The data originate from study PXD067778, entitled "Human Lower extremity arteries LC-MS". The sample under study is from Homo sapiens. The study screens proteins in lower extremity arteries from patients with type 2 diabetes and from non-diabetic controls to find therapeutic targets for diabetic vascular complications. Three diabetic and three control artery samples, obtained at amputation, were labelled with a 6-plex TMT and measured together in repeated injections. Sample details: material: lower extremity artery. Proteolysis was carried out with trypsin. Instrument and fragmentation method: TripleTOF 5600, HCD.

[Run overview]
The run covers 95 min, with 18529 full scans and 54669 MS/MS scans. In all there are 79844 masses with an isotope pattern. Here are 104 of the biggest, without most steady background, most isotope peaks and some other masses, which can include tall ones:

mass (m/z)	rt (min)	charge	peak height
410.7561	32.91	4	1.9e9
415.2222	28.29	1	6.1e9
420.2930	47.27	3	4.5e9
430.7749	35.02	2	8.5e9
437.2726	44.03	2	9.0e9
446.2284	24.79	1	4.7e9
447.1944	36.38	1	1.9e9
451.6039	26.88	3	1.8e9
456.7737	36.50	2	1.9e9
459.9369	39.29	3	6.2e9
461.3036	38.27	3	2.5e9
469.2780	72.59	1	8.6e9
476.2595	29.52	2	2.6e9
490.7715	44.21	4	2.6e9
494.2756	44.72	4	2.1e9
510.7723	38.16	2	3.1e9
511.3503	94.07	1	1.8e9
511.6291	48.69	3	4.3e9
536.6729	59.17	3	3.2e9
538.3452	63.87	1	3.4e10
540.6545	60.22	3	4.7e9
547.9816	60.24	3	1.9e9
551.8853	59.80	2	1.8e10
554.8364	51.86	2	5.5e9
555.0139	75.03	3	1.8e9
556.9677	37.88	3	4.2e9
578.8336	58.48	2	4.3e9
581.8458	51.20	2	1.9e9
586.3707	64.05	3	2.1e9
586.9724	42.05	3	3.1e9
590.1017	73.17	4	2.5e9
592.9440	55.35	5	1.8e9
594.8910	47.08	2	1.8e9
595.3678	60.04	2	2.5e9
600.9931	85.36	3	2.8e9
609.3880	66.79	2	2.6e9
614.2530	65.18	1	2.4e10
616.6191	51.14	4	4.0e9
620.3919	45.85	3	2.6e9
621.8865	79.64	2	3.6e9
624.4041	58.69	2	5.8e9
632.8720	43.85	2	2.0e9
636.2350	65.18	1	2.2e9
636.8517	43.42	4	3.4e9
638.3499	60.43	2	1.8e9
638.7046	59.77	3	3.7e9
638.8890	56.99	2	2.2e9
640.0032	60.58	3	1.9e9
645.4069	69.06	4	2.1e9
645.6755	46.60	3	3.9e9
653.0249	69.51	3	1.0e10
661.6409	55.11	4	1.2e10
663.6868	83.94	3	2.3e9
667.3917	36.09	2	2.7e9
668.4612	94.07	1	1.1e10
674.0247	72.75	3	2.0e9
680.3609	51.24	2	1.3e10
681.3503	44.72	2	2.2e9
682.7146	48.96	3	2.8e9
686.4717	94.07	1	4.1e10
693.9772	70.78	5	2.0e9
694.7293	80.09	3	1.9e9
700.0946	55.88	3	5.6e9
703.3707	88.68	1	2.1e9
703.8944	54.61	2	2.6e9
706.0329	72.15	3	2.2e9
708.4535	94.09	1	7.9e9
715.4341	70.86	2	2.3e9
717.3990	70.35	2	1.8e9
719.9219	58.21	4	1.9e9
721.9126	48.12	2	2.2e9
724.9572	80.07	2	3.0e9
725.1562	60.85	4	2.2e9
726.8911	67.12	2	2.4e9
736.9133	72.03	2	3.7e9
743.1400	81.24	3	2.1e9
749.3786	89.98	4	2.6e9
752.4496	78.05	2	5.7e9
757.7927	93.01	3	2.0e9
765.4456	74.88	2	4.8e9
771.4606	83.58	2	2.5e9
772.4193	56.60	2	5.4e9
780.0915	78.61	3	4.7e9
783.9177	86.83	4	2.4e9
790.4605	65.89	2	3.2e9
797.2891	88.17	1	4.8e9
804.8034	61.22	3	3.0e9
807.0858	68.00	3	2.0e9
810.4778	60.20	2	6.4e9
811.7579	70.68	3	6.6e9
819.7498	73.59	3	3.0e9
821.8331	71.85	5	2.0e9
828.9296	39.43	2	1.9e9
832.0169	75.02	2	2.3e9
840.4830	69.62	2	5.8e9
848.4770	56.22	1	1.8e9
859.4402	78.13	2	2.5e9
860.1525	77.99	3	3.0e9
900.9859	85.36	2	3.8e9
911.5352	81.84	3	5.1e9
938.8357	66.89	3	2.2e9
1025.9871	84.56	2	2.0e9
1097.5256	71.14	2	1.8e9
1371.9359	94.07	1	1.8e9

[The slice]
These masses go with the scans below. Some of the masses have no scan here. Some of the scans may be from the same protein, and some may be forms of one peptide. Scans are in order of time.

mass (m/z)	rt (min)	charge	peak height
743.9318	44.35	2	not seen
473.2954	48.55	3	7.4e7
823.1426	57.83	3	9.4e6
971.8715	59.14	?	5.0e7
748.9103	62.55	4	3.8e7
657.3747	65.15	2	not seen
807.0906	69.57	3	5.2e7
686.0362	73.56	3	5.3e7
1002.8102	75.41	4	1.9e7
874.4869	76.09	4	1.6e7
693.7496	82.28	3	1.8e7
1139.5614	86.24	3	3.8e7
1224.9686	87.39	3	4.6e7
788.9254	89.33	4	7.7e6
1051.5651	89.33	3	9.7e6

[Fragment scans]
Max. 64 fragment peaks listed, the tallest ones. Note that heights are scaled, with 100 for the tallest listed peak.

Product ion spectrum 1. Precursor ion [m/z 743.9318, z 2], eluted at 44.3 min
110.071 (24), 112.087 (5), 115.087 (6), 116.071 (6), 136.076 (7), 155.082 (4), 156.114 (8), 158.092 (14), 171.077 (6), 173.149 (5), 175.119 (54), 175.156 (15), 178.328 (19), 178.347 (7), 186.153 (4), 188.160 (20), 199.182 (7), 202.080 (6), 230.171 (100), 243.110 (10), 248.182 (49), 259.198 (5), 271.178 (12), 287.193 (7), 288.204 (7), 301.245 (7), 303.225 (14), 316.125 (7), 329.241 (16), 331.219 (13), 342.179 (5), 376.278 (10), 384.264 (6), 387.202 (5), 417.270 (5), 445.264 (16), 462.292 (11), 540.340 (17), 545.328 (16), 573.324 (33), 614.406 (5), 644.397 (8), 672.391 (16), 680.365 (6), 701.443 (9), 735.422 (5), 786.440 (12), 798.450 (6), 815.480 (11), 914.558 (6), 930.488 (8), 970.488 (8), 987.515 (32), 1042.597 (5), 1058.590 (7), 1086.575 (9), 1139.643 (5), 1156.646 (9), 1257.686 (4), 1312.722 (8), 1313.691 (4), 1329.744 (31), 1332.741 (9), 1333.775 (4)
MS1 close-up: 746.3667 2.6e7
Labelled peaks:
y1+ +R 175.119
y2+ +L 288.204
y6+ 614.406
y7+ +S 701.443
y8+ +N 815.480
y9+ +V 914.558
y10+ +Q 1042.597
y11+ +N 1156.646
b1+ +(tmt)-T 331.219
b2+ +N 445.264
b3+ +Q 573.324
b4+ +V 672.391
b5+ +N 786.440
b7+ +SG 930.488
b8+ +G 987.515
b9+ +V 1086.575
b11+ +LL 1312.722
y1-NH3+ 158.092
y2-NH3+ 271.178
y3-NH3+ 384.264
y5-NH3+ 540.340
y8-NH3+ 798.450
b8-NH3+ 970.488
a1+ 303.225
a2+ 417.270
a3+ 545.328
a4+ 644.397
a9+ 1058.590
prec-NH3++ 735.422
internal NQ 243.110
internal NSGG 316.125
internal NQV 342.179
R-NH3 immonium 112.087
intact tag 230.171
Plausible peptides:
- (tmt)-TNQVNSGGVLLR (confidence 99%)

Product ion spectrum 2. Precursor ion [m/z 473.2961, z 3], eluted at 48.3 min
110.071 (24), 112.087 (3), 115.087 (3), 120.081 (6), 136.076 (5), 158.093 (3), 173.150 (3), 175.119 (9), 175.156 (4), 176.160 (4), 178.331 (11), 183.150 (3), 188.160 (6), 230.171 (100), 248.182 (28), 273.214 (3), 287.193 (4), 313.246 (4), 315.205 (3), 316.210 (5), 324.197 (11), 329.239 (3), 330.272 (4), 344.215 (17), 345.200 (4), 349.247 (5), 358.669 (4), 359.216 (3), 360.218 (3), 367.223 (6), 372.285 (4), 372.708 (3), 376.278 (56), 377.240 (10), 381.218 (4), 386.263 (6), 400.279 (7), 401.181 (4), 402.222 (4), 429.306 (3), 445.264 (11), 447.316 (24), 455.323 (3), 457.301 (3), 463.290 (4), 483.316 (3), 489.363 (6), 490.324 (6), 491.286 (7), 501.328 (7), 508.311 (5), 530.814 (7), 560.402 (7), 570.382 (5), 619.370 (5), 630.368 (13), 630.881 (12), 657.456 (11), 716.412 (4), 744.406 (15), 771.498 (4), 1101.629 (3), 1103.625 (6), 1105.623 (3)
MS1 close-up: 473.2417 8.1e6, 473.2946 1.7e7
Labelled peaks:
y1+ +K(tmt) 376.278
y2+ +A 447.316
y3+ +L 560.402
y4+ +P 657.456
y5+ +N 771.498
b1+ +(tmt)-N 344.215
b2+ +F 491.286
b3++ +R 324.197
b4++ +N 381.218
y2-H2O+ 429.306
b4-NH3+ 744.406
b4-NH3++ 372.708
a2+ 463.290
R-NH3 immonium 112.087
F immonium 120.081
intact tag 230.171
Plausible peptides:
- (tmt)-NFRNPLAK(tmt) (confidence 99%)

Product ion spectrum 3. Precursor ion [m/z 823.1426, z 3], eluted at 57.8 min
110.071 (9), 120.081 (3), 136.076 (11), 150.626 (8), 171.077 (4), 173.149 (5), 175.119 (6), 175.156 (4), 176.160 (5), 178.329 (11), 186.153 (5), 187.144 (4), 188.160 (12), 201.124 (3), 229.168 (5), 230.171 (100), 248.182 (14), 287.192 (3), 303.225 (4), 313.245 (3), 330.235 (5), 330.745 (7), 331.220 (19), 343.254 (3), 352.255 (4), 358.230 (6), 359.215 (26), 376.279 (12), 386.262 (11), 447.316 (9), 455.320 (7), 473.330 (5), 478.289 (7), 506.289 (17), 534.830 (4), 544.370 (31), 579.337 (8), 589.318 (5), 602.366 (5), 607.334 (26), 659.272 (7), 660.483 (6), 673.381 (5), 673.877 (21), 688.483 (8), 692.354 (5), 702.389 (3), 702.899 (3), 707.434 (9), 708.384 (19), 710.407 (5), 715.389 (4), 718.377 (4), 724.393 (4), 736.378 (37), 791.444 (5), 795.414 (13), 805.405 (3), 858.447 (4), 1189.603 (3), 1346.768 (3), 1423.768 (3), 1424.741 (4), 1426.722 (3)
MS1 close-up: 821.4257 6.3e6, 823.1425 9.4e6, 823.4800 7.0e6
Labelled peaks:
y2+ +K(tmt)A 447.316
y3+ +P 544.370
y4+ +Y 707.434
b1+ +(tmt)-T 331.220
b2+ +K(tmt) 688.483
b6++ 534.830
b8++ +YD 673.877
b9++ +T 724.393
b9-H2O++ 715.389
a1+ 303.225
a2+ 660.483
internal PPEGYD 659.272
Y immonium 136.076
intact tag 230.171
Plausible peptides:
- (tmt)-TK(tmt)PPEGYDTVTLYPK(tmt)A (confidence 99%)

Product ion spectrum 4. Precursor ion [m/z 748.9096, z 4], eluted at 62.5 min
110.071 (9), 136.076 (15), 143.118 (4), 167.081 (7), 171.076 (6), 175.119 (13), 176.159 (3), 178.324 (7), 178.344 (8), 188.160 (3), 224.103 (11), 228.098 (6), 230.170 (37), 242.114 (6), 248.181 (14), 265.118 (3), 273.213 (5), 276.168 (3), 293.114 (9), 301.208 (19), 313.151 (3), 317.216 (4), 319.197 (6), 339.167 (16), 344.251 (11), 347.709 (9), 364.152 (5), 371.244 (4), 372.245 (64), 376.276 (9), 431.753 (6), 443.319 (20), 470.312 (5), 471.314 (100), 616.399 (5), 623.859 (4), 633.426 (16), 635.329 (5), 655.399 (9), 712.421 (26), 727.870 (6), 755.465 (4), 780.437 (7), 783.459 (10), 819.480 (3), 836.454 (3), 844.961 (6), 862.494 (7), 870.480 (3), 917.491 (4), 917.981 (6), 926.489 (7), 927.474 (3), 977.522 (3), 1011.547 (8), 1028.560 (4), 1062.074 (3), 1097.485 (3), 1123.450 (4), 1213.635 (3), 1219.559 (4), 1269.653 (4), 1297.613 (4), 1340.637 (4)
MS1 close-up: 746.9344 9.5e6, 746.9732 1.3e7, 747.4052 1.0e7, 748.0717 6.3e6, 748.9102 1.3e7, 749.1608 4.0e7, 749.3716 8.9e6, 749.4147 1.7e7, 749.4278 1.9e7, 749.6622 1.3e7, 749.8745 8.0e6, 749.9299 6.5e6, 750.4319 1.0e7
Labelled peaks:
y1+ +R 175.119
y2+ +T 276.168
y3+ +K(tmt) 633.426
y3++ 317.216
y5+ +ND 862.494
y5++ 431.753
y6+ +D 977.522
y8++ +LR 623.859
y11++ +ALE 780.437
y12++ +E 844.961
y13++ +Y 926.489
y15++ +GI 1011.547
y16++ +T 1062.074
b1+ +(tmt)-A 301.208
b2+ +A 372.245
b3+ +V 471.314
b5+ +PS 655.399
b6+ +G 712.421
b7+ +A 783.459
b10+ +STG 1028.560
y3-NH3+ 616.399
y12-NH3++ 836.454
y13-H2O++ 917.491
y13-NH3++ 917.981
a1+ 273.213
a2+ 344.251
a3+ 443.319
a7+ 755.465
internal PSG-H2O 224.103
internal PSG 242.114
internal YE-CO 265.118
internal YE 293.114
internal PSGA 313.151
internal YEA 364.152
Y immonium 136.076
intact tag 230.170
Plausible peptides:
- (tmt)-AAVPSGASTGIYEALELRDNDK(tmt)TR (confidence 99%)

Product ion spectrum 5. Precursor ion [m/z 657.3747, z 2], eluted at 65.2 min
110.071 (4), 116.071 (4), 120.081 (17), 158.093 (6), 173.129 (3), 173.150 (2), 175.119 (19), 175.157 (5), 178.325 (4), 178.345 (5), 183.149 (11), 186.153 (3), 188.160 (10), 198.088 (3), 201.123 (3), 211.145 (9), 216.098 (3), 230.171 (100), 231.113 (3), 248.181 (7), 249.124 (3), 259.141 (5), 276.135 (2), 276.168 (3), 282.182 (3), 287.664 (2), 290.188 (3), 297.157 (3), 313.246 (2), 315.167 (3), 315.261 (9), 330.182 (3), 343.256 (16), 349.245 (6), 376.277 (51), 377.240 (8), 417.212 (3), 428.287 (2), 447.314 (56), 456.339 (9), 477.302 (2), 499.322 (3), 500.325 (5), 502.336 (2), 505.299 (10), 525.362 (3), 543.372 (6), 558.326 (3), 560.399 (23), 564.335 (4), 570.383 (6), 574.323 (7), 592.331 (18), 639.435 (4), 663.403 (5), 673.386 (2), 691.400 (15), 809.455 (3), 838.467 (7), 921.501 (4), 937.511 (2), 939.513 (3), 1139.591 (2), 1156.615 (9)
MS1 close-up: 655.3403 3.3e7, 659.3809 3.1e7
Labelled peaks:
y1+ +R 175.119
y2+ +T 276.168
y7+ 809.455
y8+ +Q 937.511
b1+ +(tmt)-F 377.240
b2+ +Q 505.299
b3+ +S 592.331
b4+ +V 691.400
b5+ +F 838.467
b6+ +T 939.513
y1-NH3+ 158.093
y2-NH3+ 259.141
b3-H2O+ 574.323
b4-H2O+ 673.386
b6-H2O+ 921.501
a1+ 349.245
a2+ 477.302
a3+ 564.335
a4+ 663.403
internal QSV-H2O 297.157
internal QSV 315.167
F immonium 120.081
intact tag 230.171
Plausible peptides:
- (tmt)-FQSVFTVTR (confidence 99%)

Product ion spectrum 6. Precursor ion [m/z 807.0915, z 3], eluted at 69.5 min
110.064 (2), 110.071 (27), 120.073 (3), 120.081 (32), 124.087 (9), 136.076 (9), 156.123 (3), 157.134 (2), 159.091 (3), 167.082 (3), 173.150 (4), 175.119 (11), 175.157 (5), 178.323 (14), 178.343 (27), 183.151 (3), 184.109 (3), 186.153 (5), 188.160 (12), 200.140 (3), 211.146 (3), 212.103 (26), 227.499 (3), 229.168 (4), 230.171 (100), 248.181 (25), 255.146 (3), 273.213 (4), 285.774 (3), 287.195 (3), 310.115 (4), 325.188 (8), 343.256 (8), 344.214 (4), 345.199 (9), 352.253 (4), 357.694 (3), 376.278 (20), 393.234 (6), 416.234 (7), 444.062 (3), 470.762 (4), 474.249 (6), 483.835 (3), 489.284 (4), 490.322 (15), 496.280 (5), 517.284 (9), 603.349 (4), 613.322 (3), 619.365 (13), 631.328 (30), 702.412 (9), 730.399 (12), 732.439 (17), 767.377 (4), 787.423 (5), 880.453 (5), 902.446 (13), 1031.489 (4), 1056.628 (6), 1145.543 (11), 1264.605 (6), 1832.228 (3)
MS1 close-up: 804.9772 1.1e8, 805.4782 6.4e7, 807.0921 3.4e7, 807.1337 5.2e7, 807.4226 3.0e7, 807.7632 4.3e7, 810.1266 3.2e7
Labelled peaks:
y1+ +K(tmt) 376.278
y2+ +N 490.322
y3+ +E 619.365
y7+ 1056.628
b1+ +(tmt)-D 345.199
b2+ +A 416.234
b3+ +T 517.284
b4+ +N 631.328
b5+ +V 730.399
b6+ +G 787.423
b7+ +D 902.446
b8+ +E 1031.489
b10+ +GG 1145.543
b4-H2O+ 613.322
internal PNI 325.188
F immonium 120.081
intact tag 230.171
Plausible peptides:
- (tmt)-DATNVGDEGGFAPNILENK(tmt) (confidence 99%)

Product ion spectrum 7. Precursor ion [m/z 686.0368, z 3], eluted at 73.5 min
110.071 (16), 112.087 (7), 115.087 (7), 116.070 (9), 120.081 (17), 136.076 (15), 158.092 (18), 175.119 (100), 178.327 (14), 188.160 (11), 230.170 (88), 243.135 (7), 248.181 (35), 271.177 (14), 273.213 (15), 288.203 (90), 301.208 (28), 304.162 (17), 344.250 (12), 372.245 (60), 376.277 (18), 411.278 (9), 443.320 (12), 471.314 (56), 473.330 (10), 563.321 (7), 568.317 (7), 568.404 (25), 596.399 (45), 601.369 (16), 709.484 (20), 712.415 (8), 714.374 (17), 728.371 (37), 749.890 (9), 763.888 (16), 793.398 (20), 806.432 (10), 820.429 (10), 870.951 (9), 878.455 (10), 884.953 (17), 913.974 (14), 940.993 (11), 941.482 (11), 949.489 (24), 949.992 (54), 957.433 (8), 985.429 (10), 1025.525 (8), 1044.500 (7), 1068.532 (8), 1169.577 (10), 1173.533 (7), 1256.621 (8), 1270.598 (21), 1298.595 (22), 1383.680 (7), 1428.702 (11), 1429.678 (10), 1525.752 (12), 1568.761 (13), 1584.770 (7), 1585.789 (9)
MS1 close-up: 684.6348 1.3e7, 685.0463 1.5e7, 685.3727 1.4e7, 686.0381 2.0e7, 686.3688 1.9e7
Labelled peaks:
y1+ +R 175.119
y2+ +L 288.203
y5+ +ALE 601.369
y15+ 1585.789
y15++ 793.398
y17++ +AV 878.455
b1+ +(tmt)-A 301.208
b2+ +A 372.245
b3+ +V 471.314
b6+ +PSG 712.415
y1-NH3+ 158.092
y2-NH3+ 271.177
y9-NH3+ 1068.532
y10-NH3+ 1169.577
y11-NH3+ 1256.621
y13-H2O+ 1383.680
y15-NH3+ 1568.761
a1+ 273.213
a2+ 344.250
a3+ 443.320
internal LE 243.135
R-NH3 immonium 112.087
Y immonium 136.076
intact tag 230.170
Plausible peptides:
- (tmt)-AAVPSGASTGIYEALELR, carrying a sodium ion in place of a proton (+21.982 Da) at an undetermined site (confidence 40%)

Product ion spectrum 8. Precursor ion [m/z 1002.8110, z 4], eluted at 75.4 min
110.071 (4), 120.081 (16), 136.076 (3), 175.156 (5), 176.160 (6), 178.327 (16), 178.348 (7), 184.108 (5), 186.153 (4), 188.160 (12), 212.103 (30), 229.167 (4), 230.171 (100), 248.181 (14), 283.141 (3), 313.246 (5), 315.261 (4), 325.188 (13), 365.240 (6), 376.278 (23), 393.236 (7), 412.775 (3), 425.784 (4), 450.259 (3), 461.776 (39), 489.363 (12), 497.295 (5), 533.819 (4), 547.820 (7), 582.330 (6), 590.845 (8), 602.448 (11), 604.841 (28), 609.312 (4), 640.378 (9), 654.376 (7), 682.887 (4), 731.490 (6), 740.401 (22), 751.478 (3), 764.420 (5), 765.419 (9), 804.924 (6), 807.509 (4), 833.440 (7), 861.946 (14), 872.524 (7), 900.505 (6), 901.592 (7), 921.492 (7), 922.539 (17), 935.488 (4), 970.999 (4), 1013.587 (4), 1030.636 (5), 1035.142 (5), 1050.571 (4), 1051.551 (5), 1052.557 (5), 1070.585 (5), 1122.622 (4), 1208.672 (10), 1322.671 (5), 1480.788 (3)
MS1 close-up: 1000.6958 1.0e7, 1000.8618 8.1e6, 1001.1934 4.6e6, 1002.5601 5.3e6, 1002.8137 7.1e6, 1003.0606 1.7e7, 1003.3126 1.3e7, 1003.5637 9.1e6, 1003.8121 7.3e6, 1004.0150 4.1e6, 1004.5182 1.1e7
Labelled peaks:
y1+ +K(tmt) 376.278
y2+ +L 489.363
y3+ +L 602.448
y4+ +E 731.490
y6+ +GL 901.592
y7+ +E 1030.636
y9++ +NK(tmt) 751.478
b1+ +(tmt)-Y 393.236
b2+ +G 450.259
b3+ +K(tmt) 807.509
b4+ +D 922.539
b4++ 461.776
b5++ +A 497.295
b6++ +T 547.820
b7+ +N 1208.672
b7++ 604.841
b8++ +V 654.376
b9++ +G 682.887
b10++ +D 740.401
b11++ +E 804.924
b12++ +G 833.440
b13++ +G 861.946
b14++ +F 935.488
b15++ +A 970.999
b22-H2O++ 1480.788
a1+ 365.240
internal PN-CO 184.108
internal PN 212.103
internal APN 283.141
internal PNI 325.188
F immonium 120.081
Y immonium 136.076
intact tag 230.171
Plausible peptides:
- (tmt)-YGK(tmt)DATNVGDEGGFAPNILENK(tmt)EGLELLK(tmt) (confidence 99%)

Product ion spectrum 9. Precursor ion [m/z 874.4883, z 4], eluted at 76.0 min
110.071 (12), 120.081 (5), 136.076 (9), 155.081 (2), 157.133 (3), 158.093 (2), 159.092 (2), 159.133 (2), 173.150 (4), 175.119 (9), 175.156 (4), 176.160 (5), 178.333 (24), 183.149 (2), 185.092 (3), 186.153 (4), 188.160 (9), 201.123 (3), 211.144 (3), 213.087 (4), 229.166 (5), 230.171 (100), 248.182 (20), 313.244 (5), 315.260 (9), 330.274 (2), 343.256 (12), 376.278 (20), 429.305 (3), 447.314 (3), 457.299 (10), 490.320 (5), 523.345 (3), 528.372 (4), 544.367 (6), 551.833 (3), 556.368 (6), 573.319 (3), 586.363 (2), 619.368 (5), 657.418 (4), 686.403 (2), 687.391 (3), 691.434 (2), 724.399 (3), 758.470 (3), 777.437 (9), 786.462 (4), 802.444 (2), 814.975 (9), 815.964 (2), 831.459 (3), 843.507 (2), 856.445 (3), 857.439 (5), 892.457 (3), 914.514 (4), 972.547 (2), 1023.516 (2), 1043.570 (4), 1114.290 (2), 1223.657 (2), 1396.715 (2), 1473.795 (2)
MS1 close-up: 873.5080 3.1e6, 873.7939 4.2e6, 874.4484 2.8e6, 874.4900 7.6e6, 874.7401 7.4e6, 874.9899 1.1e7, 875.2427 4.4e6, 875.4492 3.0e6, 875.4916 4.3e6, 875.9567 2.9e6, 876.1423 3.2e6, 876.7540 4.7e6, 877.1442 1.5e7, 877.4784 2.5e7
Labelled peaks:
y1+ +K(tmt) 376.278
y2+ +N 490.320
y3+ +E 619.368
y5+ +GT 777.437
y6+ +D 892.457
y7+ +M 1023.516
b1+ +(tmt)-L 343.256
b2+ +N 457.299
b3+ +V 556.368
b4+ +T 657.418
b5+ +E 786.462
b6+ +Q 914.514
b7+ +E 1043.570
b10++ +K(tmt)ID 814.975
a1+ 315.260
a2+ 429.305
a3+ 528.372
a5+ 758.470
intact tag 230.171
Plausible peptides:
- (tmt)-LNVTEQEK(tmt)IDK(tmt)LMIEMDGTENK(tmt) (confidence 99%)

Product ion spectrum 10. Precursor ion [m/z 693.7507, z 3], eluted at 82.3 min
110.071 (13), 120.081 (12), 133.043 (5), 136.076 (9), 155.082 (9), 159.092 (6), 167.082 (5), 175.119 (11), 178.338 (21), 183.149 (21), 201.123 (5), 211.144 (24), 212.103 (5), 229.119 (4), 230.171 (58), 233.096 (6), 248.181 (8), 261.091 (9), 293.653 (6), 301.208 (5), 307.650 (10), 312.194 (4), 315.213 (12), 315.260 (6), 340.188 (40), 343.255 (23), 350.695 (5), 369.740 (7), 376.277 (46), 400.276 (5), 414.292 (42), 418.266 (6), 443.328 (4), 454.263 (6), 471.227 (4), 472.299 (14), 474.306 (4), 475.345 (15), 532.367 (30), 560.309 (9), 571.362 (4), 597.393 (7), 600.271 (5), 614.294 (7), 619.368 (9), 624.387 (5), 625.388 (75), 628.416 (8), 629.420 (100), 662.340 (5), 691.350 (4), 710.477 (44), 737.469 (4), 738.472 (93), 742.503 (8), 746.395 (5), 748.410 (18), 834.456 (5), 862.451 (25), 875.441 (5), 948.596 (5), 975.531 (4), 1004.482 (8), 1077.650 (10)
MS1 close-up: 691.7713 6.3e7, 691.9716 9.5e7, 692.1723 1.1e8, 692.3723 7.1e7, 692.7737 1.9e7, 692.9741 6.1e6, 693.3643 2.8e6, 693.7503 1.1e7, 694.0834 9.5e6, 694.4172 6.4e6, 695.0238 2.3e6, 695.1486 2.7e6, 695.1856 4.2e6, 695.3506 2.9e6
Labelled peaks:
y1+ +K(tmt) 376.277
y2+ +V 475.345
y3+ +G 532.367
y4+ +P 629.420
y4++ 315.213
y5+ +L 742.503
b1+ +(tmt)-L 343.255
b2+ +A 414.292
b4+ +PN 625.388
b5+ +I 738.472
b8+ +PLE 1077.650
a1+ 315.260
a4+ 597.393
a5+ 710.477
internal PG 155.082
internal IP-CO 183.149
internal IP 211.144
internal PN 212.103
internal EM-CO 233.096
internal EM 261.091
internal PLE 340.188
internal PLEM 471.227
internal PLEME 600.271
intact tag 230.171
Plausible peptides:
- (tmt)-LAPNIPLEMELPGVK(tmt) (confidence 99%)

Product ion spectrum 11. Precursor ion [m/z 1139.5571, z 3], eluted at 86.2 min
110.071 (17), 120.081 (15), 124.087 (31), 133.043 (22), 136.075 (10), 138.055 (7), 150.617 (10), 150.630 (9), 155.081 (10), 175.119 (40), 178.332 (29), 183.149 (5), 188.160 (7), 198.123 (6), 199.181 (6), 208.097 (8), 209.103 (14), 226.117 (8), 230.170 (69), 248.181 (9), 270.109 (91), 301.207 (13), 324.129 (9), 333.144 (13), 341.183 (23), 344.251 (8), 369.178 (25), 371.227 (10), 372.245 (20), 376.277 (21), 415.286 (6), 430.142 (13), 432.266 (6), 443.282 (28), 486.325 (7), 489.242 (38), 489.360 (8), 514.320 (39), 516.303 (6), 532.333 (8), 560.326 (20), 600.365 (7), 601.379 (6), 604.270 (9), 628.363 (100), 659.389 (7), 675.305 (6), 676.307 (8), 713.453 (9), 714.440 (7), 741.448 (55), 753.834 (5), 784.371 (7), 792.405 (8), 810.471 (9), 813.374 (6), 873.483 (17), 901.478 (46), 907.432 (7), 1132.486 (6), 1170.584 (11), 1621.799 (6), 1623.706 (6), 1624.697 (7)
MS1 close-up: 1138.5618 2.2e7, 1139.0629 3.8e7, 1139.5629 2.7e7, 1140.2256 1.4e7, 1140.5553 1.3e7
Labelled peaks:
y1+ +R 175.119
y4+ +AQD 489.242
y5+ +D 604.270
y6+ +A 675.305
b1+ +(tmt)-A 301.207
b2+ +A 372.245
b3+ +A 443.282
b4+ +A 514.320
b5+ +N 628.363
b6+ +L 741.448
b7+ +C(cam) 901.478
b10+ +PGD 1170.584
a2+ 344.251
a3+ 415.286
a4+ 486.325
a5+ 600.365
a6+ 713.453
a7+ 873.483
internal PG 155.081
internal HA 209.103
internal PGD 270.109
internal HAD 324.129
internal PGDV 369.178
internal C(cam)PGD 430.142
H immonium 110.071
F immonium 120.081
C(cam) immonium 133.043
intact tag 230.170
Plausible peptides:
- (tmt)-AAAANLC(cam)PGDVILAIDGFGTESMTHADAQDR (confidence 90%)

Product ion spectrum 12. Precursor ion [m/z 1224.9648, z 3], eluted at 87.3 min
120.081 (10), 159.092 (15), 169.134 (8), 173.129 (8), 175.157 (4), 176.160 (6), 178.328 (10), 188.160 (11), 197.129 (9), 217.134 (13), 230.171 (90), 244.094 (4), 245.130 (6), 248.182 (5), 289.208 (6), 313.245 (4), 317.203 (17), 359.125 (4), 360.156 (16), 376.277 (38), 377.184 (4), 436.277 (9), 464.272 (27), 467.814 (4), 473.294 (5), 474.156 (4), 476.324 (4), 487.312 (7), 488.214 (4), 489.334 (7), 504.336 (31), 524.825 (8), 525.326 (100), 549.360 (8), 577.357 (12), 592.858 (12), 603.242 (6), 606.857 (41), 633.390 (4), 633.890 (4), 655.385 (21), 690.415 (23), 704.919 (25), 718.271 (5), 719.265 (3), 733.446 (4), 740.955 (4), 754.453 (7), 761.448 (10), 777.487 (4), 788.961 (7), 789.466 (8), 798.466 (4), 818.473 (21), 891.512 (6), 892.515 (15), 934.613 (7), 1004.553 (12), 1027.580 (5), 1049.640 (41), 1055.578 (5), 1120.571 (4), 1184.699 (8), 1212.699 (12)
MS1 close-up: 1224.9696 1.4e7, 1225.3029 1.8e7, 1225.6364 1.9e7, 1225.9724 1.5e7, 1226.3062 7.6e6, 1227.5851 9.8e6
Labelled peaks:
y1+ +K(tmt) 376.277
y2+ +Q 504.336
y3+ +W 690.415
y4+ +A 761.448
y5+ +G 818.473
y6+ +W 1004.553
b1+ +(tmt)-S 317.203
b2+ +F 464.272
b3+ +I 577.357
b4+ +K(tmt) 934.613
b4++ 467.814
b5+ +D 1049.640
b5++ 525.326
b6+ +Y 1212.699
b6++ 606.857
b7++ +P 655.385
b8++ +V 704.919
b9++ +V 754.453
y2-NH3+ 487.312
b10-H2O++ 788.961
a1+ 289.208
a2+ 436.277
a3+ 549.360
internal PV-CO 169.134
internal PV 197.129
internal PF-CO 217.134
internal DQ 244.094
internal PF 245.130
internal DPF 360.156
internal K(tmt)D 473.294
internal PFDQ 488.214
internal PFDQD 603.242
internal PFDQDD 718.271
internal FIK(tmt)D 733.446
F immonium 120.081
W immonium 159.092
intact tag 230.171
b10-H2O++ iso1 789.466
Plausible peptides:
- (tmt)-SFIK(tmt)DYPVVSIEDPFDQDDWGAWQK(tmt) (confidence 99%)

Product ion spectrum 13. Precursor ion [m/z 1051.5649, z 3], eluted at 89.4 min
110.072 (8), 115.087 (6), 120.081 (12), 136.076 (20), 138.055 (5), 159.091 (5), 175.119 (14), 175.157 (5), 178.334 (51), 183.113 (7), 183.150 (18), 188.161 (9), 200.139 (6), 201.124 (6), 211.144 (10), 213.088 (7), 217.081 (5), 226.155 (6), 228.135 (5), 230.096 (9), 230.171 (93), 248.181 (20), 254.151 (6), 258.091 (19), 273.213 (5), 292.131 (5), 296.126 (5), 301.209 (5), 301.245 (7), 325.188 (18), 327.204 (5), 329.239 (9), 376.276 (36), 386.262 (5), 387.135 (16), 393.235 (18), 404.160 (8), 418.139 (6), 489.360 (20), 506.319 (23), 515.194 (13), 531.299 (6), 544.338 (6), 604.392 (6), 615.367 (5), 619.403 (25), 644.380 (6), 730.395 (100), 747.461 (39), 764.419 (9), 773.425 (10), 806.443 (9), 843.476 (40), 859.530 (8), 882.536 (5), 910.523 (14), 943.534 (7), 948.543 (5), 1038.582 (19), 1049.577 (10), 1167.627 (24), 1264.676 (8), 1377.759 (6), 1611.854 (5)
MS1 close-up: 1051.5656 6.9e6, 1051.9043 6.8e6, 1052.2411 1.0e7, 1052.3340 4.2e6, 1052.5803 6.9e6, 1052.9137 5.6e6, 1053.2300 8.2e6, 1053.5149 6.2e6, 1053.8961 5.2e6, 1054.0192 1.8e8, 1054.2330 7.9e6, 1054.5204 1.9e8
Labelled peaks:
y1+ +K(tmt) 376.276
y2+ +I 489.360
y3+ +D 604.392
y4+ +C(cam) 764.419
y6+ +AL 948.543
y7+ +T 1049.577
b1+ +(tmt)-Y 393.235
b2+ +L 506.319
b3+ +L 619.403
b4+ +Q 747.461
b5+ +Y 910.523
b6+ +Q 1038.582
b7+ +E 1167.627
b8+ +P 1264.676
b9+ +I 1377.759
internal PC(cam)E 387.135
internal C(cam)EQ 418.139
internal PC(cam)EQ 515.194
Y immonium 136.076
intact tag 230.171
Plausible peptides:
- (tmt)-YLLQYQEPIPC(cam)EQLVTALC(cam)DIK(tmt) (confidence 99%)

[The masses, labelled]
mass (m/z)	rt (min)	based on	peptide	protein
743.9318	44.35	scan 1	(tmt)-TNQVNSGGVLLR	C1QC
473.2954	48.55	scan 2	(tmt)-NFRNPLAK(tmt)	ENO1
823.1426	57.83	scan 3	(tmt)-TK(tmt)PPEGYDTVTLYPK(tmt)A	PDLIM3
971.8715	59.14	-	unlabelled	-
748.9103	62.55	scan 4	(tmt)-AAVPSGASTGIYEALELRDNDK(tmt)TR	ENO1
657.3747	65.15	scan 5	(tmt)-FQSVFTVTR	C1QC
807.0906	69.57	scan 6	(tmt)-DATNVGDEGGFAPNILENK(tmt)	ENO1
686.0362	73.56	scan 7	(tmt)-AAVPSGASTGIYEALELR plus a sodium ion in place of a proton (+21.982 Da), site not determined (only a guess)	ENO1 (or a close relative), if the peptide is right
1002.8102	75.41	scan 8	(tmt)-YGK(tmt)DATNVGDEGGFAPNILENK(tmt)EGLELLK(tmt)	ENO1
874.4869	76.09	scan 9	(tmt)-LNVTEQEK(tmt)IDK(tmt)LMIEMDGTENK(tmt)	ENO1
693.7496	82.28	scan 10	(tmt)-LAPNIPLEMELPGVK(tmt)	PDLIM3
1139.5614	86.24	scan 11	(tmt)-AAAANLC(cam)PGDVILAIDGFGTESMTHADAQDR	PDLIM3
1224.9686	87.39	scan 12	(tmt)-SFIK(tmt)DYPVVSIEDPFDQDDWGAWQK(tmt)	ENO1
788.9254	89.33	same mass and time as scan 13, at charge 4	(tmt)-YLLQYQEPIPC(cam)EQLVTALC(cam)DIK(tmt)	PSMA4
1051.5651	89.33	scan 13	(tmt)-YLLQYQEPIPC(cam)EQLVTALC(cam)DIK(tmt)	PSMA4

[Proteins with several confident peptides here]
- Scans 1 and 5: 2 peptides of Complement C1q subcomponent subunit C (C1QC, P02747). These scans cover residues 118-126 and 199-210 of its 245 residues.
- Scans 2, 4, 6, 8, 9 and 12: 6 peptides of Alpha-enolase (ENO1, P06733). These scans cover residues 33-56, 82-103, 200-228, 282-306 and 427-434 of its 434 residues. Scan 7 may belong here too.
- Scans 3, 10 and 11: 3 peptides of PDZ and LIM domain protein 3 (PDLIM3, Q53GG5). These scans cover residues 38-68, 170-184 and 349-364 of its 364 residues.